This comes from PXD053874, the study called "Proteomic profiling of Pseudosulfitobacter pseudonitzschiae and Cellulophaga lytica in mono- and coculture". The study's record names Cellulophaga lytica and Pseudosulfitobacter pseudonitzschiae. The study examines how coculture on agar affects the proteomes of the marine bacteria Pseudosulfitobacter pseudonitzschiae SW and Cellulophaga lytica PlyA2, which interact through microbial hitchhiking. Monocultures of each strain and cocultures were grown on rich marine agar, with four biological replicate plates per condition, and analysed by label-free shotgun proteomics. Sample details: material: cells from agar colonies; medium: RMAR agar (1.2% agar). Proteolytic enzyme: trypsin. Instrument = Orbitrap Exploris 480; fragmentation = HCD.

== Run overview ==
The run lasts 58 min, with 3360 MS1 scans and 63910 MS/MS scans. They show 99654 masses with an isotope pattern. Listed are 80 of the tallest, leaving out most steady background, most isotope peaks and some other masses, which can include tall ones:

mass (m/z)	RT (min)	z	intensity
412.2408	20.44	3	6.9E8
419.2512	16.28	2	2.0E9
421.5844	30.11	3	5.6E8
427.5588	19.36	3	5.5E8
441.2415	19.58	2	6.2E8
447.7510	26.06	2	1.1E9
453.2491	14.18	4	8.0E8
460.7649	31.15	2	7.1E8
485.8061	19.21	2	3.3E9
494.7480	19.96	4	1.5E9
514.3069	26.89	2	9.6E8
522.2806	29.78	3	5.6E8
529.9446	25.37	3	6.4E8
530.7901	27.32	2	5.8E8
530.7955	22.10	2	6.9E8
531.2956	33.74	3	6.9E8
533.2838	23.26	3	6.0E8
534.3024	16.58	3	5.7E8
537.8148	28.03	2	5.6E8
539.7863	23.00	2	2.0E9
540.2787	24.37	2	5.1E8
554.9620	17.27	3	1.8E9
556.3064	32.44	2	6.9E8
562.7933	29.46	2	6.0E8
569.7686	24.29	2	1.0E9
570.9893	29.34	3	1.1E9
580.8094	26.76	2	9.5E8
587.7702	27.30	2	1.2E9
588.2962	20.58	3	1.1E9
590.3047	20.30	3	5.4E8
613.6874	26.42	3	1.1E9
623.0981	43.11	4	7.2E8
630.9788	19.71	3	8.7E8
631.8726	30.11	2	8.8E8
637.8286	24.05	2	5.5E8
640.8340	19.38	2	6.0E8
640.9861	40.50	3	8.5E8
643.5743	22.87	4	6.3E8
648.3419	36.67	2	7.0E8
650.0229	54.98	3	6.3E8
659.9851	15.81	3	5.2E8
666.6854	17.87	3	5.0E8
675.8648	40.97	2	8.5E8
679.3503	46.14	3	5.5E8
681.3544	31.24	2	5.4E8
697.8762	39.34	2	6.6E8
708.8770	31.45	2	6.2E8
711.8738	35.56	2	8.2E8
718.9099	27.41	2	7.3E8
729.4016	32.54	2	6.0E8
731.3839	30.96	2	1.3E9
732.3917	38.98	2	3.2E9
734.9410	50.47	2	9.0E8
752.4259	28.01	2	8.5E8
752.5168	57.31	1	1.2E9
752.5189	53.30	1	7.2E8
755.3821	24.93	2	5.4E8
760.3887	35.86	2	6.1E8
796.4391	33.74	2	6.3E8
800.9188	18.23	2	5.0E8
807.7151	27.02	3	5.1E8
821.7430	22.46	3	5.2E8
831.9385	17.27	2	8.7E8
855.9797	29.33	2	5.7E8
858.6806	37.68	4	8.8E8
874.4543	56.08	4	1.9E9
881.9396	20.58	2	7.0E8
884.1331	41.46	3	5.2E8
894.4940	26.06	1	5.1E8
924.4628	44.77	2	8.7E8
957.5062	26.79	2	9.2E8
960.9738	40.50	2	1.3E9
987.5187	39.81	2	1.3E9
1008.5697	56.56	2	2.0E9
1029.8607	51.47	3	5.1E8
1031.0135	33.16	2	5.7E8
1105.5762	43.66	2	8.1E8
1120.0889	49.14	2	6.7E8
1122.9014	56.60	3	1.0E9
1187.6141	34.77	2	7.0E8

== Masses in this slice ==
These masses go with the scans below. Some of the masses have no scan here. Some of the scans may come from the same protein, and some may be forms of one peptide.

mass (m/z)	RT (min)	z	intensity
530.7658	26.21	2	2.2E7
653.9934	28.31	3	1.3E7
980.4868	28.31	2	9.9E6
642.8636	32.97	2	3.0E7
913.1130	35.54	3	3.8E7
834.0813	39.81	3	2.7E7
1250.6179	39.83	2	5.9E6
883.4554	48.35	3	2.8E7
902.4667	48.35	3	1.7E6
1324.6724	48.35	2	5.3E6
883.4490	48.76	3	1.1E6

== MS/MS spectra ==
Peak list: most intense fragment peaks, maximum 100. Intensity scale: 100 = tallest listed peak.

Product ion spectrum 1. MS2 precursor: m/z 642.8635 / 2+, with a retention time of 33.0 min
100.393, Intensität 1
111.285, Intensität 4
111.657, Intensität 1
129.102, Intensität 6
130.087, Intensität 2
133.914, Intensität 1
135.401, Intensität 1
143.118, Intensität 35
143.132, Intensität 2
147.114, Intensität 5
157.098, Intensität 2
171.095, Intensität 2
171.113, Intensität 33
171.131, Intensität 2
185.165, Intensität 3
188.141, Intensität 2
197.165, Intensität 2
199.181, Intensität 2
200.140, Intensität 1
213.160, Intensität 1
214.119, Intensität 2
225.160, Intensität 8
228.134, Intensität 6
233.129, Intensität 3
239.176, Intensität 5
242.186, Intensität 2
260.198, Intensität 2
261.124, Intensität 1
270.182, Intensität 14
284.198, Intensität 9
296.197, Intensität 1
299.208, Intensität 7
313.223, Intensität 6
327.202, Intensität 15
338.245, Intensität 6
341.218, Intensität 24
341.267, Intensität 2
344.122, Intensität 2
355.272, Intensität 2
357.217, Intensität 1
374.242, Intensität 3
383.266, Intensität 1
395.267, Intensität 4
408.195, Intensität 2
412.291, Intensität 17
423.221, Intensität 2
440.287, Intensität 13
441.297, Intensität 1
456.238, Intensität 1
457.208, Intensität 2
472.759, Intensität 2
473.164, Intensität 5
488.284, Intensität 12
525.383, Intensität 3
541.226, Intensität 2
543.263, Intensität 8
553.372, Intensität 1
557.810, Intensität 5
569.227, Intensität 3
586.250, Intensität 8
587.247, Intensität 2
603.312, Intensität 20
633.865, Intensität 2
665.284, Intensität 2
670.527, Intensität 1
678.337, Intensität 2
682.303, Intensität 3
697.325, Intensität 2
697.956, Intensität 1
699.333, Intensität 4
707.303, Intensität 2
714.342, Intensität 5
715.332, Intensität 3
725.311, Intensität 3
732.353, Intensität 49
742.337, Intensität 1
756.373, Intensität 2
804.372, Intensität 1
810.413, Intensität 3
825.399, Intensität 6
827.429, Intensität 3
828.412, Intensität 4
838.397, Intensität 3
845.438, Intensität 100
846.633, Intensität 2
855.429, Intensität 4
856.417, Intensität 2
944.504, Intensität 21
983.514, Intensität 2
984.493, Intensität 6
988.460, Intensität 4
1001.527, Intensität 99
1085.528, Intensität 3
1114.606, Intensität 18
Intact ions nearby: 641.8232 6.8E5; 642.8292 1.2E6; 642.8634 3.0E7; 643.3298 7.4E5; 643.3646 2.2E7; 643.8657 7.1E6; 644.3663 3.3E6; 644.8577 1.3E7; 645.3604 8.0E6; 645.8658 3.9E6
Ions assigned:
- y7, 845.438
- y9, 1001.527
- y6, 732.353
- a2, 143.118
- b2, 171.113
- b4, 341.218
- y8, 944.504
- y5, 603.312
- y10, 1114.606
- a5, 412.291
- internal IGV, 270.182
- b5, 440.287
- y4, 488.284
- b3, 284.198
- a4, 313.223
- y9-17, 984.493
- internal NI, 228.134
- y1-18, 129.102
- y10^2+, 557.810
- y6-18, 714.342
- y1, 147.114
- internal EDNN, 473.164
- y7-17, 828.412
- y6-17, 715.332
- y3, 374.242
- y7-18, 827.429
- internal VL-28, 185.165
- y2, 260.198
- y1-17, 130.087
- y9-18, 983.514
- internal GV, 157.098
- y7^2+, 423.221
- internal DNNI, 457.208
- y2-18, 242.186
- internal DNN, 344.122
- y8^2+, 472.759
- internal VL, 213.160
- b6, 553.372
- internal IIGV, 383.266
- internal NI-28, 200.140
- y3-17, 357.217
Best candidate: GIIGVLEDNNIK (confident)

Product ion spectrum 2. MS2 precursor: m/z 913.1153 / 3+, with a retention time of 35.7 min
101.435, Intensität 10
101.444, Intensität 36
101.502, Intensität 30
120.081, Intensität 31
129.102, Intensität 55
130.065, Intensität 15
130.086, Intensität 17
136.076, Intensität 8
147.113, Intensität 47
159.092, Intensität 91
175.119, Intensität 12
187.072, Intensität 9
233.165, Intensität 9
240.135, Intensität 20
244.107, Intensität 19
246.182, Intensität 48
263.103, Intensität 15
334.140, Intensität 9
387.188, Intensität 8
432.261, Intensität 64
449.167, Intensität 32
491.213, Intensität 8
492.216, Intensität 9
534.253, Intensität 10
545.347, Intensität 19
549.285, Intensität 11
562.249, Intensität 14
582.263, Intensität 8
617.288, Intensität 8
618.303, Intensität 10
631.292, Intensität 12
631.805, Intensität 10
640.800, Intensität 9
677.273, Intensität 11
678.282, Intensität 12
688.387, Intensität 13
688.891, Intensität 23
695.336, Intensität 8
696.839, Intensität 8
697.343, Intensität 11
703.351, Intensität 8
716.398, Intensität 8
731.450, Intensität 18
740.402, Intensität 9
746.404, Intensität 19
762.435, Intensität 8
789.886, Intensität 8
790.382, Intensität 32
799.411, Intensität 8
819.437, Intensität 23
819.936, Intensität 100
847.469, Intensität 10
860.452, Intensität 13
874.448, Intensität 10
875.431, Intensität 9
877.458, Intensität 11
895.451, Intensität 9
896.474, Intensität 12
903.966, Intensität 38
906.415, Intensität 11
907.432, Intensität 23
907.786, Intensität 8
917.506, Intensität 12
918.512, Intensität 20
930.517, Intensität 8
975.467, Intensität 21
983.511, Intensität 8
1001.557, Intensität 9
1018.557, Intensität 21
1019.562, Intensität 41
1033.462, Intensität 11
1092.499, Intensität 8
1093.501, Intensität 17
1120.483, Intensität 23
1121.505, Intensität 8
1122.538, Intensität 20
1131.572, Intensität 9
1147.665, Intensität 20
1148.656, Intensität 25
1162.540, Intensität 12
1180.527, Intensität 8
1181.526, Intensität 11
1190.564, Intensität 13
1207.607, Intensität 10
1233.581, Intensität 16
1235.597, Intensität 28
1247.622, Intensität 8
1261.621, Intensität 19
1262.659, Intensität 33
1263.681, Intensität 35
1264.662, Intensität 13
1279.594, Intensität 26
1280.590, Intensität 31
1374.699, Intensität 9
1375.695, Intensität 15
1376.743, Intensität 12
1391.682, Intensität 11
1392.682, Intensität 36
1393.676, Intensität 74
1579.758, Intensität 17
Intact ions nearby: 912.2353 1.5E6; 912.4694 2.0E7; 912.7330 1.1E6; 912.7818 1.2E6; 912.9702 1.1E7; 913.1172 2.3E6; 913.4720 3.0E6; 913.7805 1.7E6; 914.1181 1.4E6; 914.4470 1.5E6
Ions assigned:
- y3, 432.261
- F immonium, 120.081
- b10, 1235.597
- y10, 1120.483
- precursor-17^3+, 907.432
- y11, 1233.581
- y1, 175.119
- y9, 1033.462
- b10^2+, 618.303
- a10, 1207.607
- a2, 233.165
- y11^2+, 617.288
- y13^2+, 695.336
- b12^2+, 703.351
Best candidate: LFEEMKQTLDLGVLSGDNEGEKER (leaning)
Probable co-eluting peptide: ADFDLDKTADSVIWVK, charge 2, m/z 911.97; its peaks: y1 147.113, b2 187.072, y2 246.182, b3 334.140, b4 449.167, y4 545.347, b5 562.249, y6 731.450, b8 906.415, y8 917.506, y9 1018.557

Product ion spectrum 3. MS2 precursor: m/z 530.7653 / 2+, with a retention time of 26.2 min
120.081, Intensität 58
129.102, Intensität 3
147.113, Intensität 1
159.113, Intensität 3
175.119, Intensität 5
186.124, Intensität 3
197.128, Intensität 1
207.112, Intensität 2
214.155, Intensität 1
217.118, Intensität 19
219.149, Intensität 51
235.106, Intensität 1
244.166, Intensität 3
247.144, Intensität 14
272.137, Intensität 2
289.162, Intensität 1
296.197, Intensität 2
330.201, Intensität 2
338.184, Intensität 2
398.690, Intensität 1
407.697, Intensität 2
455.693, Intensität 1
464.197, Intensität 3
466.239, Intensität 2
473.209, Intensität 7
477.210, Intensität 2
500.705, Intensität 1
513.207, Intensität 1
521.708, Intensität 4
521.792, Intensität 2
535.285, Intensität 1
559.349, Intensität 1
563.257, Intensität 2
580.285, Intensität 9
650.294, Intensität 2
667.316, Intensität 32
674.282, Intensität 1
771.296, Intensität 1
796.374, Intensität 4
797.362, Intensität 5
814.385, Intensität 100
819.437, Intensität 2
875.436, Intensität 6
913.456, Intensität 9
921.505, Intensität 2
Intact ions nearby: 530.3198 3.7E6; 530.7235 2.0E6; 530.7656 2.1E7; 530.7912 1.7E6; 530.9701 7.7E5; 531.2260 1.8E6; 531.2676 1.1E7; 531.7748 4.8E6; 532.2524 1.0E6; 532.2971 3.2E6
Ions assigned:
- y6, 814.385
- F immonium, 120.081
- a2, 219.149
- y5, 667.316
- b2, 247.144
- y4, 580.285
- y7, 913.456
- y1, 175.119
- y6-17, 797.362
- y6-18, 796.374
- internal FS-28, 207.112
- y2, 338.184
- y5-17, 650.294
- y3, 466.239
- y6^2+, 407.697
- y4-17, 563.257
- internal FSNQ, 477.210
- internal FS, 235.106
- y6-18^2+, 398.690
Best candidate: FVFSNQYR (confident)

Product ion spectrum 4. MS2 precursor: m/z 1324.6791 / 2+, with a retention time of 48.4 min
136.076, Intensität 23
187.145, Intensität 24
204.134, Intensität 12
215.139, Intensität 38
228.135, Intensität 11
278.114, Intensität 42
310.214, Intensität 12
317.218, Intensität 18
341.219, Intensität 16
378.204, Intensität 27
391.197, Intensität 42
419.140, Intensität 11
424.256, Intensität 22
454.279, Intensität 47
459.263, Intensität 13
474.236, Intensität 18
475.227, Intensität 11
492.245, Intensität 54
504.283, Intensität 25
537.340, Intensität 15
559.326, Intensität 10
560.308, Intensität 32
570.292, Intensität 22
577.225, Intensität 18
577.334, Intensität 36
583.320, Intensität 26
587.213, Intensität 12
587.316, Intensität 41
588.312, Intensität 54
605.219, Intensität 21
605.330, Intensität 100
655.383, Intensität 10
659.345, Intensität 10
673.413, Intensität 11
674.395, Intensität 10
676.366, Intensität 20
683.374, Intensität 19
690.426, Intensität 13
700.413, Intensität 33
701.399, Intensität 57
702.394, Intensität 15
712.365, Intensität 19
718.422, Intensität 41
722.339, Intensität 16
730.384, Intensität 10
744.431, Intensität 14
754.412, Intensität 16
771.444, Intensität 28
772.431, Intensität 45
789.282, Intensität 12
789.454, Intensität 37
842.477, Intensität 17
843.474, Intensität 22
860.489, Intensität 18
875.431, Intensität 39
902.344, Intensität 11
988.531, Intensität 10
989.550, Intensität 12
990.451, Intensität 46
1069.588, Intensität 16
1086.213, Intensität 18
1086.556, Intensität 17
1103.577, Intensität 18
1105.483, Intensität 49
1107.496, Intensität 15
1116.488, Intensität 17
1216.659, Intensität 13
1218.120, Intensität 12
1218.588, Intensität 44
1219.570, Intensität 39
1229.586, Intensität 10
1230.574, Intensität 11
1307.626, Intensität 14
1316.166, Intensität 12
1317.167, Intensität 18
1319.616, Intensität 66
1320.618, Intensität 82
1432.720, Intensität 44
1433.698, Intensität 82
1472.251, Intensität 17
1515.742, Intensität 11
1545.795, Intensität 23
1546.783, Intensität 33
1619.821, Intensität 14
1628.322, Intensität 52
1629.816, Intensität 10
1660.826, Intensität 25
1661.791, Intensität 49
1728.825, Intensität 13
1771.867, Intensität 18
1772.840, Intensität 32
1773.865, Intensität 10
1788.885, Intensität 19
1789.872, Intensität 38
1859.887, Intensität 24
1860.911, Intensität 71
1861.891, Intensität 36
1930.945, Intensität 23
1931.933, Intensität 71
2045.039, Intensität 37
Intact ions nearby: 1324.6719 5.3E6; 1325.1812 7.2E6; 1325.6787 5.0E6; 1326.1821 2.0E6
Ions assigned:
- b5, 605.330
- y11 13C, 1320.618
- y11, 1319.616
- b6-17, 701.399
- b5-17, 588.312
- b4, 492.245
- y9, 1105.483
- y4, 454.279
- y8, 990.451
- b7-17, 772.431
- y10, 1218.588
- y12, 1432.720
- internal YN, 278.114
- internal LYN, 391.197
- b6, 718.422
- b5-18, 587.316
- y7, 875.431
- b2, 215.139
- b7, 789.454
- a5, 577.334
- b6-18, 700.413
- b7-18, 771.444
- b3, 378.204
- y5, 583.320
- y14, 1660.826
- internal LYNL, 504.283
- y16, 1859.887
- a2, 187.145
- y17, 1930.945
- Y immonium, 136.076
- y13, 1545.795
- b8-17, 843.474
- y6, 712.365
- y15, 1788.885
- b8, 860.489
- y3, 317.218
- y15-17, 1771.867
- b4-18, 474.236
- b10, 1103.577
- b8-18, 842.477
- b10-17, 1086.556
- internal NLL, 341.219
- b11, 1216.659
- precursor-17^2+, 1316.166
- y2, 204.134
- b4-17, 475.227
- internal NL, 228.135
- b9, 988.531
Best candidate: TLYNLLAAQDILTLDDYEEHLGK (confident)

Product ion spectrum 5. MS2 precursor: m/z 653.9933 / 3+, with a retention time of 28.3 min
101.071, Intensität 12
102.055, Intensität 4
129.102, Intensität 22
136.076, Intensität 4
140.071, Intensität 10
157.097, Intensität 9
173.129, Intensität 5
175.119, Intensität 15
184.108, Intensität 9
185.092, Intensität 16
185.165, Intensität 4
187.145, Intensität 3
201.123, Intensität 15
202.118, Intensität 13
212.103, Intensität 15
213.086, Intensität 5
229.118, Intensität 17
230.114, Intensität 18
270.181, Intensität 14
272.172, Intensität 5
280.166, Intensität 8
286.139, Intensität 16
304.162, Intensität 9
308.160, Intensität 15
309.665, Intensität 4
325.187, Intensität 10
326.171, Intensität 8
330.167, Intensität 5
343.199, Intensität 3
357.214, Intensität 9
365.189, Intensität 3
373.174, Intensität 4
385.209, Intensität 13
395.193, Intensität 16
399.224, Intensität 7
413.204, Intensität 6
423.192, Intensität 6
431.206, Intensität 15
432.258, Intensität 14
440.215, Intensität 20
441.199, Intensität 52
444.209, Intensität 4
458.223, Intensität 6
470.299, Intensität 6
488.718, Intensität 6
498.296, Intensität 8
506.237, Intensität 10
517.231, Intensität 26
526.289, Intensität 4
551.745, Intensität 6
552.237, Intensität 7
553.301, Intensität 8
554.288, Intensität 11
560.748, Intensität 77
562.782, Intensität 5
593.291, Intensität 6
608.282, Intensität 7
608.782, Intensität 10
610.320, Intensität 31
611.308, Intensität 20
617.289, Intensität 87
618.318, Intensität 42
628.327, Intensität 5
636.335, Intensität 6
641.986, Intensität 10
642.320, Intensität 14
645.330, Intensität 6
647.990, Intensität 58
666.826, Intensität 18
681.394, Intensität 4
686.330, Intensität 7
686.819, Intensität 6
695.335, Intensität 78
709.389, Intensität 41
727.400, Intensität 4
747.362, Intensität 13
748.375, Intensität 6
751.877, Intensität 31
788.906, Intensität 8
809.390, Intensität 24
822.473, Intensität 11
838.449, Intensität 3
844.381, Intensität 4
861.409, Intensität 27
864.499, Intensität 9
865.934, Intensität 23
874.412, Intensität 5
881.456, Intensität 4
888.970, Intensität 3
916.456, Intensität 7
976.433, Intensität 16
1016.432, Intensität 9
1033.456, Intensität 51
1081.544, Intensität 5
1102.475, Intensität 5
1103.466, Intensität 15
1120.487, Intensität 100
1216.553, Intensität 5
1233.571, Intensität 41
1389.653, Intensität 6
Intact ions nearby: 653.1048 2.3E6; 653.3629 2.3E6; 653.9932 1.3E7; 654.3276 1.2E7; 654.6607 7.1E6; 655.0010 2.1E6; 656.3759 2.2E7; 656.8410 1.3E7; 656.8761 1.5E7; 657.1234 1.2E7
Ions assigned:
- y10, 1120.487
- y11^2+, 617.289
- y13^2+, 695.335
- y10^2+, 560.748
- precursor-18^3+, 647.990
- b4-17, 441.199
- y9, 1033.456
- y5, 618.318
- y11, 1233.571
- b7-18, 709.389
- y14^2+, 751.877
- b6-18, 610.320
- y7, 861.409
- y9^2+, 517.231
- y15^2+, 809.390
- y16^2+, 865.934
- internal GV-28, 129.102
- b4-18, 440.215
- b6-17, 611.308
- y12^2+, 666.826
- b2, 230.114
- internal LD, 229.118
- internal DLG, 286.139
- y8, 976.433
- y1, 175.119
- y7^2+, 431.206
- y10-17, 1103.466
- internal LS, 201.123
- b2-18, 212.103
- internal LGV, 270.181
- y3, 432.258
- internal DLGV, 385.209
- a2, 202.118
- y6, 747.362
- a1, 101.071
- b8-18, 822.473
- y11-17^2+, 608.782
- b3-18, 325.187
- y2, 304.162
- internal GV, 157.097
- internal GVLS, 357.214
- y9-17, 1016.432
- b3-17, 326.171
- b5-18, 553.301
- y11-18^2+, 608.282
- y17^2+, 916.456
- y13-18^2+, 686.330
- internal LDLG, 399.224
- y10-17^2+, 552.237
- b4, 458.223
- y13-17^2+, 686.819
- y10-18^2+, 551.745
- y8^2+, 488.718
- y13, 1389.653
- b2-17, 213.086
- y11-17, 1216.553
- b6, 628.327
- internal TLD, 330.167
- b11-18, 1081.544
- y10-18, 1102.475
- internal LS-28, 173.129
- internal LSGD, 373.174
- internal EGEK, 444.209
- y7-17, 844.381
- b7, 727.400
- y5^2+, 309.665
- E immonium, 102.055
- b3, 343.199
Best candidate: QTLDLGVLSGDNEGEKER (confident)

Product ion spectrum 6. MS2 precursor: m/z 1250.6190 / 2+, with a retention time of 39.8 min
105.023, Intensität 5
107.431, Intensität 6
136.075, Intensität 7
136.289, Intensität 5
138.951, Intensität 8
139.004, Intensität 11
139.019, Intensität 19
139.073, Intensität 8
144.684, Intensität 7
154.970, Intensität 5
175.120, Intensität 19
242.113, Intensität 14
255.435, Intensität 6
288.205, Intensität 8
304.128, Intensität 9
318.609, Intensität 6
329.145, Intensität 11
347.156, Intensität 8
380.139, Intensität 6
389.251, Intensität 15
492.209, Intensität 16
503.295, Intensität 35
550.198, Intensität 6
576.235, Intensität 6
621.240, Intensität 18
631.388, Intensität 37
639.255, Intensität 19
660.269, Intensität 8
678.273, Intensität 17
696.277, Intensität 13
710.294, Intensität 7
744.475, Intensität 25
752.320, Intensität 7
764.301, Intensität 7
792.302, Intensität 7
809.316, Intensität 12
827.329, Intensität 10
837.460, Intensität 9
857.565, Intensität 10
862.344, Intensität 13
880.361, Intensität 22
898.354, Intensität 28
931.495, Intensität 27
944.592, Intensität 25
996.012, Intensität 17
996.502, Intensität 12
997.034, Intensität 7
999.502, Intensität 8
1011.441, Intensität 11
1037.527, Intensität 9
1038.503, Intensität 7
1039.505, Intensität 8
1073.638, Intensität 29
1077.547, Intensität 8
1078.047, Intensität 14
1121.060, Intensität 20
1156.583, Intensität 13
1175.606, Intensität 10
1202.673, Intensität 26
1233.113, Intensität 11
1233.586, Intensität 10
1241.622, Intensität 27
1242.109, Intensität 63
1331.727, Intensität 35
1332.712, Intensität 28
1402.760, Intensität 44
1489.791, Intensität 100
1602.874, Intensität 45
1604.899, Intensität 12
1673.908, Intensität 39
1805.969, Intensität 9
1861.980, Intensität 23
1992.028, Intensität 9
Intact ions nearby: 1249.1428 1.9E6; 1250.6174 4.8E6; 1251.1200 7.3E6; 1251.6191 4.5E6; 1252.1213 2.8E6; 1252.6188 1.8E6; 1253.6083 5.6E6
Ions assigned:
- y13, 1489.791
- precursor-17^2+, 1242.109
- y14, 1602.874
- y12, 1402.760
- y15, 1673.908
- y5, 631.388
- y11, 1331.727
- y4, 503.295
- y9, 1073.638
- b9, 898.354
- y17^2+, 931.495
- precursor-18^2+, 1241.622
- y10, 1202.673
- y8, 944.592
- y6, 744.475
- y17, 1861.980
- b9-18, 880.361
- y20^2+, 1121.060
- y1, 175.120
- b6, 639.255
- b7-18, 678.273
- y18^2+, 996.012
- b5-18, 492.209
- y3, 389.251
- b3-18, 242.113
- y19^2+ 13C, 1078.047
- y21^2+, 1156.583
- b7, 696.277
- b8-18, 809.316
- b4-18, 329.145
- b10, 1011.441
- b8, 827.329
- y7, 857.565
- y15^2+, 837.460
- y2, 288.205
- y19^2+, 1077.547
- b4, 347.156
- Y immonium, 136.075
Best candidate: STASYEGMALSAEEESLLKNTLR (confident)

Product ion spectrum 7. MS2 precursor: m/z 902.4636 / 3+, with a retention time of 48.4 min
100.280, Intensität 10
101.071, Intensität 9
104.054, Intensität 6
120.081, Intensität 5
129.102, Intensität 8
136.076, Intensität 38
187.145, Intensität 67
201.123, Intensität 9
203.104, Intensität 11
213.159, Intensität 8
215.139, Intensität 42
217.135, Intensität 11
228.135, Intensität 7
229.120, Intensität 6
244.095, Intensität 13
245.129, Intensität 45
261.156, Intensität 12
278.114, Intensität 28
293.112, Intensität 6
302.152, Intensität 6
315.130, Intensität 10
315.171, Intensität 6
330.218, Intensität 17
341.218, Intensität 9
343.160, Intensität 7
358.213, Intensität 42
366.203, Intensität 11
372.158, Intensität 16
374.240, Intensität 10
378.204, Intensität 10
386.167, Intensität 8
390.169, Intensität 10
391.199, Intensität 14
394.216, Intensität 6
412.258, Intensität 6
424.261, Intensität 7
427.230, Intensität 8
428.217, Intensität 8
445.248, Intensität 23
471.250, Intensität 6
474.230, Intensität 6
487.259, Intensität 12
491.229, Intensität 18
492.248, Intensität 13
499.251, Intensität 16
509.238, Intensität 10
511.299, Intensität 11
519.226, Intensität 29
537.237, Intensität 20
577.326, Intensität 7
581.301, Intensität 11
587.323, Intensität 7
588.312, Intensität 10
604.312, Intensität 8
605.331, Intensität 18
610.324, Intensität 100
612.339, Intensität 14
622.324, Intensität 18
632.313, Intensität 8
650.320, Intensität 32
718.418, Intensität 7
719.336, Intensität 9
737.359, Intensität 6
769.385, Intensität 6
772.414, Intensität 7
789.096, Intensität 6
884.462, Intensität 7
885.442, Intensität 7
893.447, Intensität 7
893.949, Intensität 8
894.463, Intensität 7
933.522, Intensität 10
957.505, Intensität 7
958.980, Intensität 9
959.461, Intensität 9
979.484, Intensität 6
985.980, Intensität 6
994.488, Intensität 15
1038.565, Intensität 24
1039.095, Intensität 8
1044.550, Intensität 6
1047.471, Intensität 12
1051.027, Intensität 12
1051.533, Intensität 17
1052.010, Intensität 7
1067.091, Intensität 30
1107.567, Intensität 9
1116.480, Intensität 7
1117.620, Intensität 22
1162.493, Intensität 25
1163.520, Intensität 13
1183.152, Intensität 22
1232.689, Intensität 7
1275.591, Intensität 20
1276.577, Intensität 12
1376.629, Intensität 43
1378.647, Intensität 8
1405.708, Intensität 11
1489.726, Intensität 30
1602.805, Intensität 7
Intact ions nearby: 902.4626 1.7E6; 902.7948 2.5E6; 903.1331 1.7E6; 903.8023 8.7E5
Against scan 4, the neutral mass is about 57.03 Da heavier. Shared peaks include scan 4's b2, b3, b4, b5 and b6. Shifted by that mass: scan 4's y2 to 261.156 (y3 here), y3 to 374.240 (y4 here), y4 to 511.299 (y5 here), y6 to 769.385 (y7 here), y8 to 1047.471 (y9 here).
Ions assigned:
- a2, 187.145
- y12, 1376.629
- b2, 215.139
- Y immonium, 136.076
- y13, 1489.726
- y10, 1162.493
- y11, 1275.591
- b5, 605.331
- y6-18, 622.324
- y19^2+ 13C, 1051.533
- y18^2+, 994.488
- internal LYN, 391.199
- b4, 492.248
- y3, 261.156
- y9, 1047.471
- y19^2+, 1051.027
- y5, 511.299
- b3, 378.204
- internal EEHL, 509.238
- internal AQD, 315.130
- y4, 374.240
- b5-17, 588.312
- y20^2+, 1107.567
- Q immonium, 101.071
- y17^2+, 958.980
- internal NLL, 341.218
- internal AQDI, 428.217
- internal AAQD, 386.167
- y14, 1602.805
- b6, 718.418
- b7-17, 772.414
- b5-18, 587.323
- y18-17^2+, 985.980
- internal NLLA, 412.258
- y7, 769.385
- b4-18, 474.230
Best candidate: TLYNLLAAQDILTLDDYEEHLGKG (confident)

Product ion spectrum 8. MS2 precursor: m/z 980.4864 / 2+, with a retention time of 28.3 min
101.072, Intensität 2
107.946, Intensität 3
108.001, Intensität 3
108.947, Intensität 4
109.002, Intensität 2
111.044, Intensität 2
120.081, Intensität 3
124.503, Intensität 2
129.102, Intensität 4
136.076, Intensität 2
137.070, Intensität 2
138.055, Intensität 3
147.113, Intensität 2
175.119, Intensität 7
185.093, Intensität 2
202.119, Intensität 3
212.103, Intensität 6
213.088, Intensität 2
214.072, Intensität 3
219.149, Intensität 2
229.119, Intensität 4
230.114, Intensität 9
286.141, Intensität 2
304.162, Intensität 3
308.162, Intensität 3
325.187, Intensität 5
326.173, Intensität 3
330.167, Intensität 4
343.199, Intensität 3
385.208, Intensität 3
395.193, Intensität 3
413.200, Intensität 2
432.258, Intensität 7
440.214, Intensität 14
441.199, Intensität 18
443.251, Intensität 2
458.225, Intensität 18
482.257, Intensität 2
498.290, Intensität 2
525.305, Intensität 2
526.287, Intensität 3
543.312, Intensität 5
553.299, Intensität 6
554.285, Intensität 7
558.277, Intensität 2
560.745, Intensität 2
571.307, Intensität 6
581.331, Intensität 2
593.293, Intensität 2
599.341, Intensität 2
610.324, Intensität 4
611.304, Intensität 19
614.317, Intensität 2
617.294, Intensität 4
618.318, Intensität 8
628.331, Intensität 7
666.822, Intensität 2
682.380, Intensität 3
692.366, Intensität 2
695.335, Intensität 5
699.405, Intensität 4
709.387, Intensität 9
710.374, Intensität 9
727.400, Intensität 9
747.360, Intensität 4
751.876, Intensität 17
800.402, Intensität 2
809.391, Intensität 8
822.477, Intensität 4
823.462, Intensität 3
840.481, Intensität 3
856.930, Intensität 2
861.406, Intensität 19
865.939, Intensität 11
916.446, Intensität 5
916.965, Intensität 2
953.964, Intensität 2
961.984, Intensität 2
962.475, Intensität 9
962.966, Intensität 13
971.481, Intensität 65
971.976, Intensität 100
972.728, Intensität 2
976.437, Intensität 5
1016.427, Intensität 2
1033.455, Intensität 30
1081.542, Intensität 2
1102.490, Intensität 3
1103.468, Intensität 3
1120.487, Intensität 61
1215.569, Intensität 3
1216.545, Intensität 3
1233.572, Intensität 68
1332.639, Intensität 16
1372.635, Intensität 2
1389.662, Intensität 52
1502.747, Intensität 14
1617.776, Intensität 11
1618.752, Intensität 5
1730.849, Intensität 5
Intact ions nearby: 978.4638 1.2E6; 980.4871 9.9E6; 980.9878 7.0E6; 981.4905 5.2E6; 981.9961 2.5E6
Same neutral mass as scan 5, in a different charge state and at about the same time. Shared peaks include that scan's y11, y11^2+, y12^2+, y13, y13^2+, y14^2+, y15^2+ and y16^2+.
Ions assigned:
- precursor-17^2+, 971.976
- y11, 1233.572
- precursor-18^2+, 971.481
- y10, 1120.487
- y13, 1389.662
- y9, 1033.455
- b6-17, 611.304
- y7, 861.406
- b4-17, 441.199
- b4, 458.225
- y14^2+, 751.876
- y12, 1332.639
- y14, 1502.747
- b4-18, 440.214
- y15, 1617.776
- y16^2+, 865.939
- b2, 230.114
- b7, 727.400
- b7-17, 710.374
- b7-18, 709.387
- y5, 618.318
- y15^2+, 809.391
- b5-17, 554.285
- b6, 628.331
- y3, 432.258
- y1, 175.119
- b5-18, 553.299
- b5, 571.307
- b2-18, 212.103
- y13^2+, 695.335
- y8, 976.437
- b3-18, 325.187
- y16, 1730.849
- a5, 543.312
- b6-18, 610.324
- internal LD, 229.119
- b8-18, 822.477
- y11^2+, 617.294
- a7, 699.405
- internal TLD, 330.167
- y6, 747.360
- b3, 343.199
- y11-17, 1216.545
- internal DLGV, 385.208
- b8, 840.481
- y2, 304.162
- b8-17, 823.462
- y10-17, 1103.468
- y11-18, 1215.569
- b3-17, 326.173
- a2, 202.119
- y12^2+, 666.822
- internal TLDL, 443.251
- y10^2+, 560.745
- y16-18^2+, 856.930
- internal DLG, 286.141
- b2-17, 213.088
- y13-17, 1372.635
- a1, 101.072
- y9-17, 1016.427
Best candidate: QTLDLGVLSGDNEGEKER (confident)

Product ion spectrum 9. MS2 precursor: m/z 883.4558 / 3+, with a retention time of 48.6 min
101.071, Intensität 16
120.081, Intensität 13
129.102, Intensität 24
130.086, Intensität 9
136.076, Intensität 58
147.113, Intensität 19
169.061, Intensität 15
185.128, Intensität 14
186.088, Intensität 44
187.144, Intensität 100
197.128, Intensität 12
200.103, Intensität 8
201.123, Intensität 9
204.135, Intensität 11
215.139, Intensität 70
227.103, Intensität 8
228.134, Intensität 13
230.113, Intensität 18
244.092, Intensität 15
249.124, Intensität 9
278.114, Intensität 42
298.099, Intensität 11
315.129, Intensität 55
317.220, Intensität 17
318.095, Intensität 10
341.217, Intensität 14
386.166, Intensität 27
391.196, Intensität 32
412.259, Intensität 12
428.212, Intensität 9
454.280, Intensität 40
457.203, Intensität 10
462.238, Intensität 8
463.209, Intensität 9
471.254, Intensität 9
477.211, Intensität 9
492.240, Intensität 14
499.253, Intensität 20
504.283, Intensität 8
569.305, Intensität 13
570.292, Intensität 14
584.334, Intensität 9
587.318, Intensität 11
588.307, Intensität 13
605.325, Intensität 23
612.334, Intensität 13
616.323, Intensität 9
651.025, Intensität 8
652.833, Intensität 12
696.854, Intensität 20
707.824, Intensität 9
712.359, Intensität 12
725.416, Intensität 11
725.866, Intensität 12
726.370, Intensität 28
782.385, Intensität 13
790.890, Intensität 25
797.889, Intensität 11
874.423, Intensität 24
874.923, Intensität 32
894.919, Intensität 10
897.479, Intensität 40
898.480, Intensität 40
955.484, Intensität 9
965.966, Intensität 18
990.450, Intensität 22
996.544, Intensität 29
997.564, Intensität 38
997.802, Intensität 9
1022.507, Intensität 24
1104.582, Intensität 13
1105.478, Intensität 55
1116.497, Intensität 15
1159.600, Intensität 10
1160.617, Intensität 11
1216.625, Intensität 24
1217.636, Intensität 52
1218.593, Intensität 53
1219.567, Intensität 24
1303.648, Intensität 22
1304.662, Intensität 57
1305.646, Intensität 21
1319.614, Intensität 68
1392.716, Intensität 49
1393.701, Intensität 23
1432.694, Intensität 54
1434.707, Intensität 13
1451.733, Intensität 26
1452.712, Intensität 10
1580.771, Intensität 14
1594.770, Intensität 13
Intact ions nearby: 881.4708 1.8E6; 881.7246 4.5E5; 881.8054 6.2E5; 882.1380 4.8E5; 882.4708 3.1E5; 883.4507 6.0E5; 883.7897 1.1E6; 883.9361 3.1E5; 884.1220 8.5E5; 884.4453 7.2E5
The same neutral mass as scan 4, in a different charge state and at about the same time. Shared peaks include scan 4's y2, y3, y4, y6, y8, y9, y11 and y12.
Ions assigned:
- a2, 187.144
- b2, 215.139
- y11, 1319.614
- Y immonium, 136.076
- internal AQD, 315.129
- y9, 1105.478
- y12, 1432.694
- y4, 454.280
- internal LYN, 391.196
- internal AAQD, 386.166
- y1-18, 129.102
- y18^2+, 1022.507
- b5, 605.325
- y8, 990.450
- y1, 147.113
- y17^2+, 965.966
- y3, 317.220
- Q immonium, 101.071
- b4, 492.240
- internal NLL, 341.217
- b5-17, 588.307
- b2-18, 197.128
- y6, 712.359
- y2, 204.135
- b5-18, 587.318
- y15^2+, 894.919
- internal AQDI, 428.212
- y1-17, 130.086
- internal LYNL, 504.283
Best candidate: TLYNLLAAQDILTLDDYEEHLGK (confident)

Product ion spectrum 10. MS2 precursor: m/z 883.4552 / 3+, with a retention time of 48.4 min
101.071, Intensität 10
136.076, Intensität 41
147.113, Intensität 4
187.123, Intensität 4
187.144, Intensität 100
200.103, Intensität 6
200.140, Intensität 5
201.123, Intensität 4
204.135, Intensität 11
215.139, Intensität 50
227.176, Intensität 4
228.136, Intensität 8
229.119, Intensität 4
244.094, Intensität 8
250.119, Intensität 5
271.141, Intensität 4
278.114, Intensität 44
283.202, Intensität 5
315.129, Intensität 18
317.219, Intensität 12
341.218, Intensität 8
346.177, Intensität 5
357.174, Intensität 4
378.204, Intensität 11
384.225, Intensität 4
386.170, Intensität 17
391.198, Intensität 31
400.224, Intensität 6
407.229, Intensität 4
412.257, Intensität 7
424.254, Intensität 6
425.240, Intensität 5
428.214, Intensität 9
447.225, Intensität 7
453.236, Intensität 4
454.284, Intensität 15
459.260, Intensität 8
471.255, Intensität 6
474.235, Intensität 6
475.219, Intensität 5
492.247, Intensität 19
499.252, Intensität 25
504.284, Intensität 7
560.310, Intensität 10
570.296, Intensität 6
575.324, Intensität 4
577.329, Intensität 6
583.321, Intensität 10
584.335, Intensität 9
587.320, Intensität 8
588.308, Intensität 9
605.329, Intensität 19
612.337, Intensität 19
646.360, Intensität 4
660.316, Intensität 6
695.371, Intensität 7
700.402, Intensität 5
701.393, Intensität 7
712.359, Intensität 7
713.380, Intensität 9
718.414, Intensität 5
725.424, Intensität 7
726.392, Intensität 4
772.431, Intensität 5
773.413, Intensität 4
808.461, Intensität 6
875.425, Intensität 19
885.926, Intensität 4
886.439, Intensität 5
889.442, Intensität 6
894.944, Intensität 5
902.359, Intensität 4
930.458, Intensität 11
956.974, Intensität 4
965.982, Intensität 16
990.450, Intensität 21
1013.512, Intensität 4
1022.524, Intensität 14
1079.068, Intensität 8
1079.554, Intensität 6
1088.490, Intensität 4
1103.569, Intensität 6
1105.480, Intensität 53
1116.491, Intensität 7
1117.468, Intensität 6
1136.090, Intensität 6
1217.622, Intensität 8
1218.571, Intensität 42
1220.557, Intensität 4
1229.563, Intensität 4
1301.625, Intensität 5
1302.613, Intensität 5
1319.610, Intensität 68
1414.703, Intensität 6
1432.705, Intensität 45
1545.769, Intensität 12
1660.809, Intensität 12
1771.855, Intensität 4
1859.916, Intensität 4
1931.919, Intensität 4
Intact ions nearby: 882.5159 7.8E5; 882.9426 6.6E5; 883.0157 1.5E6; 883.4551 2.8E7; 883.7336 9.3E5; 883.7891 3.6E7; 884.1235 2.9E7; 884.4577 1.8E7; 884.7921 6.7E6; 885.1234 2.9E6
The same neutral mass as scan 4, at another charge and at about the same time. The peaks in common include that scan's y8, y9, y10, y11, y12, y13, y14 and y16.
Ions assigned:
- a2, 187.144
- y11, 1319.610
- y9, 1105.480
- b2, 215.139
- y12, 1432.705
- internal YN, 278.114
- y10, 1218.571
- Y immonium, 136.076
- internal LYN, 391.198
- y8, 990.450
- b4, 492.247
- b5, 605.329
- y7, 875.425
- internal AQD, 315.129
- internal AAQD, 386.170
- y17^2+, 965.982
- y4, 454.284
- y18^2+, 1022.524
- y3, 317.219
- y14, 1660.809
- y13, 1545.769
- y16^2+, 930.458
- b3, 378.204
- y2, 204.135
- y5, 583.321
- Q immonium, 101.071
- b5-17, 588.308
- internal AQDI, 428.214
- b5-18, 587.320
- y21^2+, 1217.622
- internal NL, 228.136
- y19^2+, 1079.068
- internal QD, 244.094
- internal NLL, 341.218
- internal NLLA, 412.257
- y6, 712.359
- internal LYNL, 504.284
- b6-17, 701.393
- y12-18, 1414.703
- y11^2+, 660.316
- b4-18, 474.235
- internal AQ, 200.103
- b10, 1103.569
- y20^2+, 1136.090
- y15^2+, 894.944
- b7-17, 772.431
- b6, 718.414
- b6-18, 700.402
- y15-17^2+, 886.439
- internal YN-28, 250.119
- y11-18, 1301.625
- internal NL-28, 200.140
- b4-17, 475.219
- y1, 147.113
- internal DI-28, 201.123
- internal DI, 229.119
- internal LAAQ, 384.225
- internal AAQ, 271.141
- y18-18^2+, 1013.512
- y15-18^2+, 885.926
- y16, 1859.916
- internal LL, 227.176
- y17-18^2+, 956.974
- y15-17, 1771.855
Best candidate: TLYNLLAAQDILTLDDYEEHLGK (confident)

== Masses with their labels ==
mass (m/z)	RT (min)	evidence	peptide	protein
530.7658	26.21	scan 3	FVFSNQYR	ATPase, P-type (Transporting), HAD superfamily, subfamily IC (F0RDV8)
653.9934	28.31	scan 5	QTLDLGVLSGDNEGEKER	ATPase, P-type (Transporting), HAD superfamily, subfamily IC (F0RDV8)
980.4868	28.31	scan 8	QTLDLGVLSGDNEGEKER	ATPase, P-type (Transporting), HAD superfamily, subfamily IC (F0RDV8)
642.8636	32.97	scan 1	GIIGVLEDNNIK	ATPase, P-type (Transporting), HAD superfamily, subfamily IC (F0RDV8)
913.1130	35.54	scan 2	LFEEMKQTLDLGVLSGDNEGEKER (uncertain)	ATPase, P-type (Transporting), HAD superfamily, subfamily IC (F0RDV8), if the peptide is right
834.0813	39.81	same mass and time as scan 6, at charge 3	STASYEGMALSAEEESLLKNTLR	ATPase, P-type (Transporting), HAD superfamily, subfamily IC (F0RDV8)
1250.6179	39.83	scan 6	STASYEGMALSAEEESLLKNTLR	ATPase, P-type (Transporting), HAD superfamily, subfamily IC (F0RDV8)
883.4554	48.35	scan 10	TLYNLLAAQDILTLDDYEEHLGK	ATPase, P-type (Transporting), HAD superfamily, subfamily IC (F0RDV8)
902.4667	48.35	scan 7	TLYNLLAAQDILTLDDYEEHLGKG	ATPase, P-type (Transporting), HAD superfamily, subfamily IC (F0RDV8)
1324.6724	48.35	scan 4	TLYNLLAAQDILTLDDYEEHLGK	ATPase, P-type (Transporting), HAD superfamily, subfamily IC (F0RDV8)
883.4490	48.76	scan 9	TLYNLLAAQDILTLDDYEEHLGK	ATPase, P-type (Transporting), HAD superfamily, subfamily IC (F0RDV8)

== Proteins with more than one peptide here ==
- Scans 1, 3, 4, 5, 6, 7, 8, 9 and 10: 6 peptides of ATPase, P-type (Transporting), HAD superfamily, subfamily IC (Celly_2047, F0RDV8). These scans cover residues 510-532, 541-575, 607-614 and 626-643 of its 791 residues. Scan 2 may belong here too.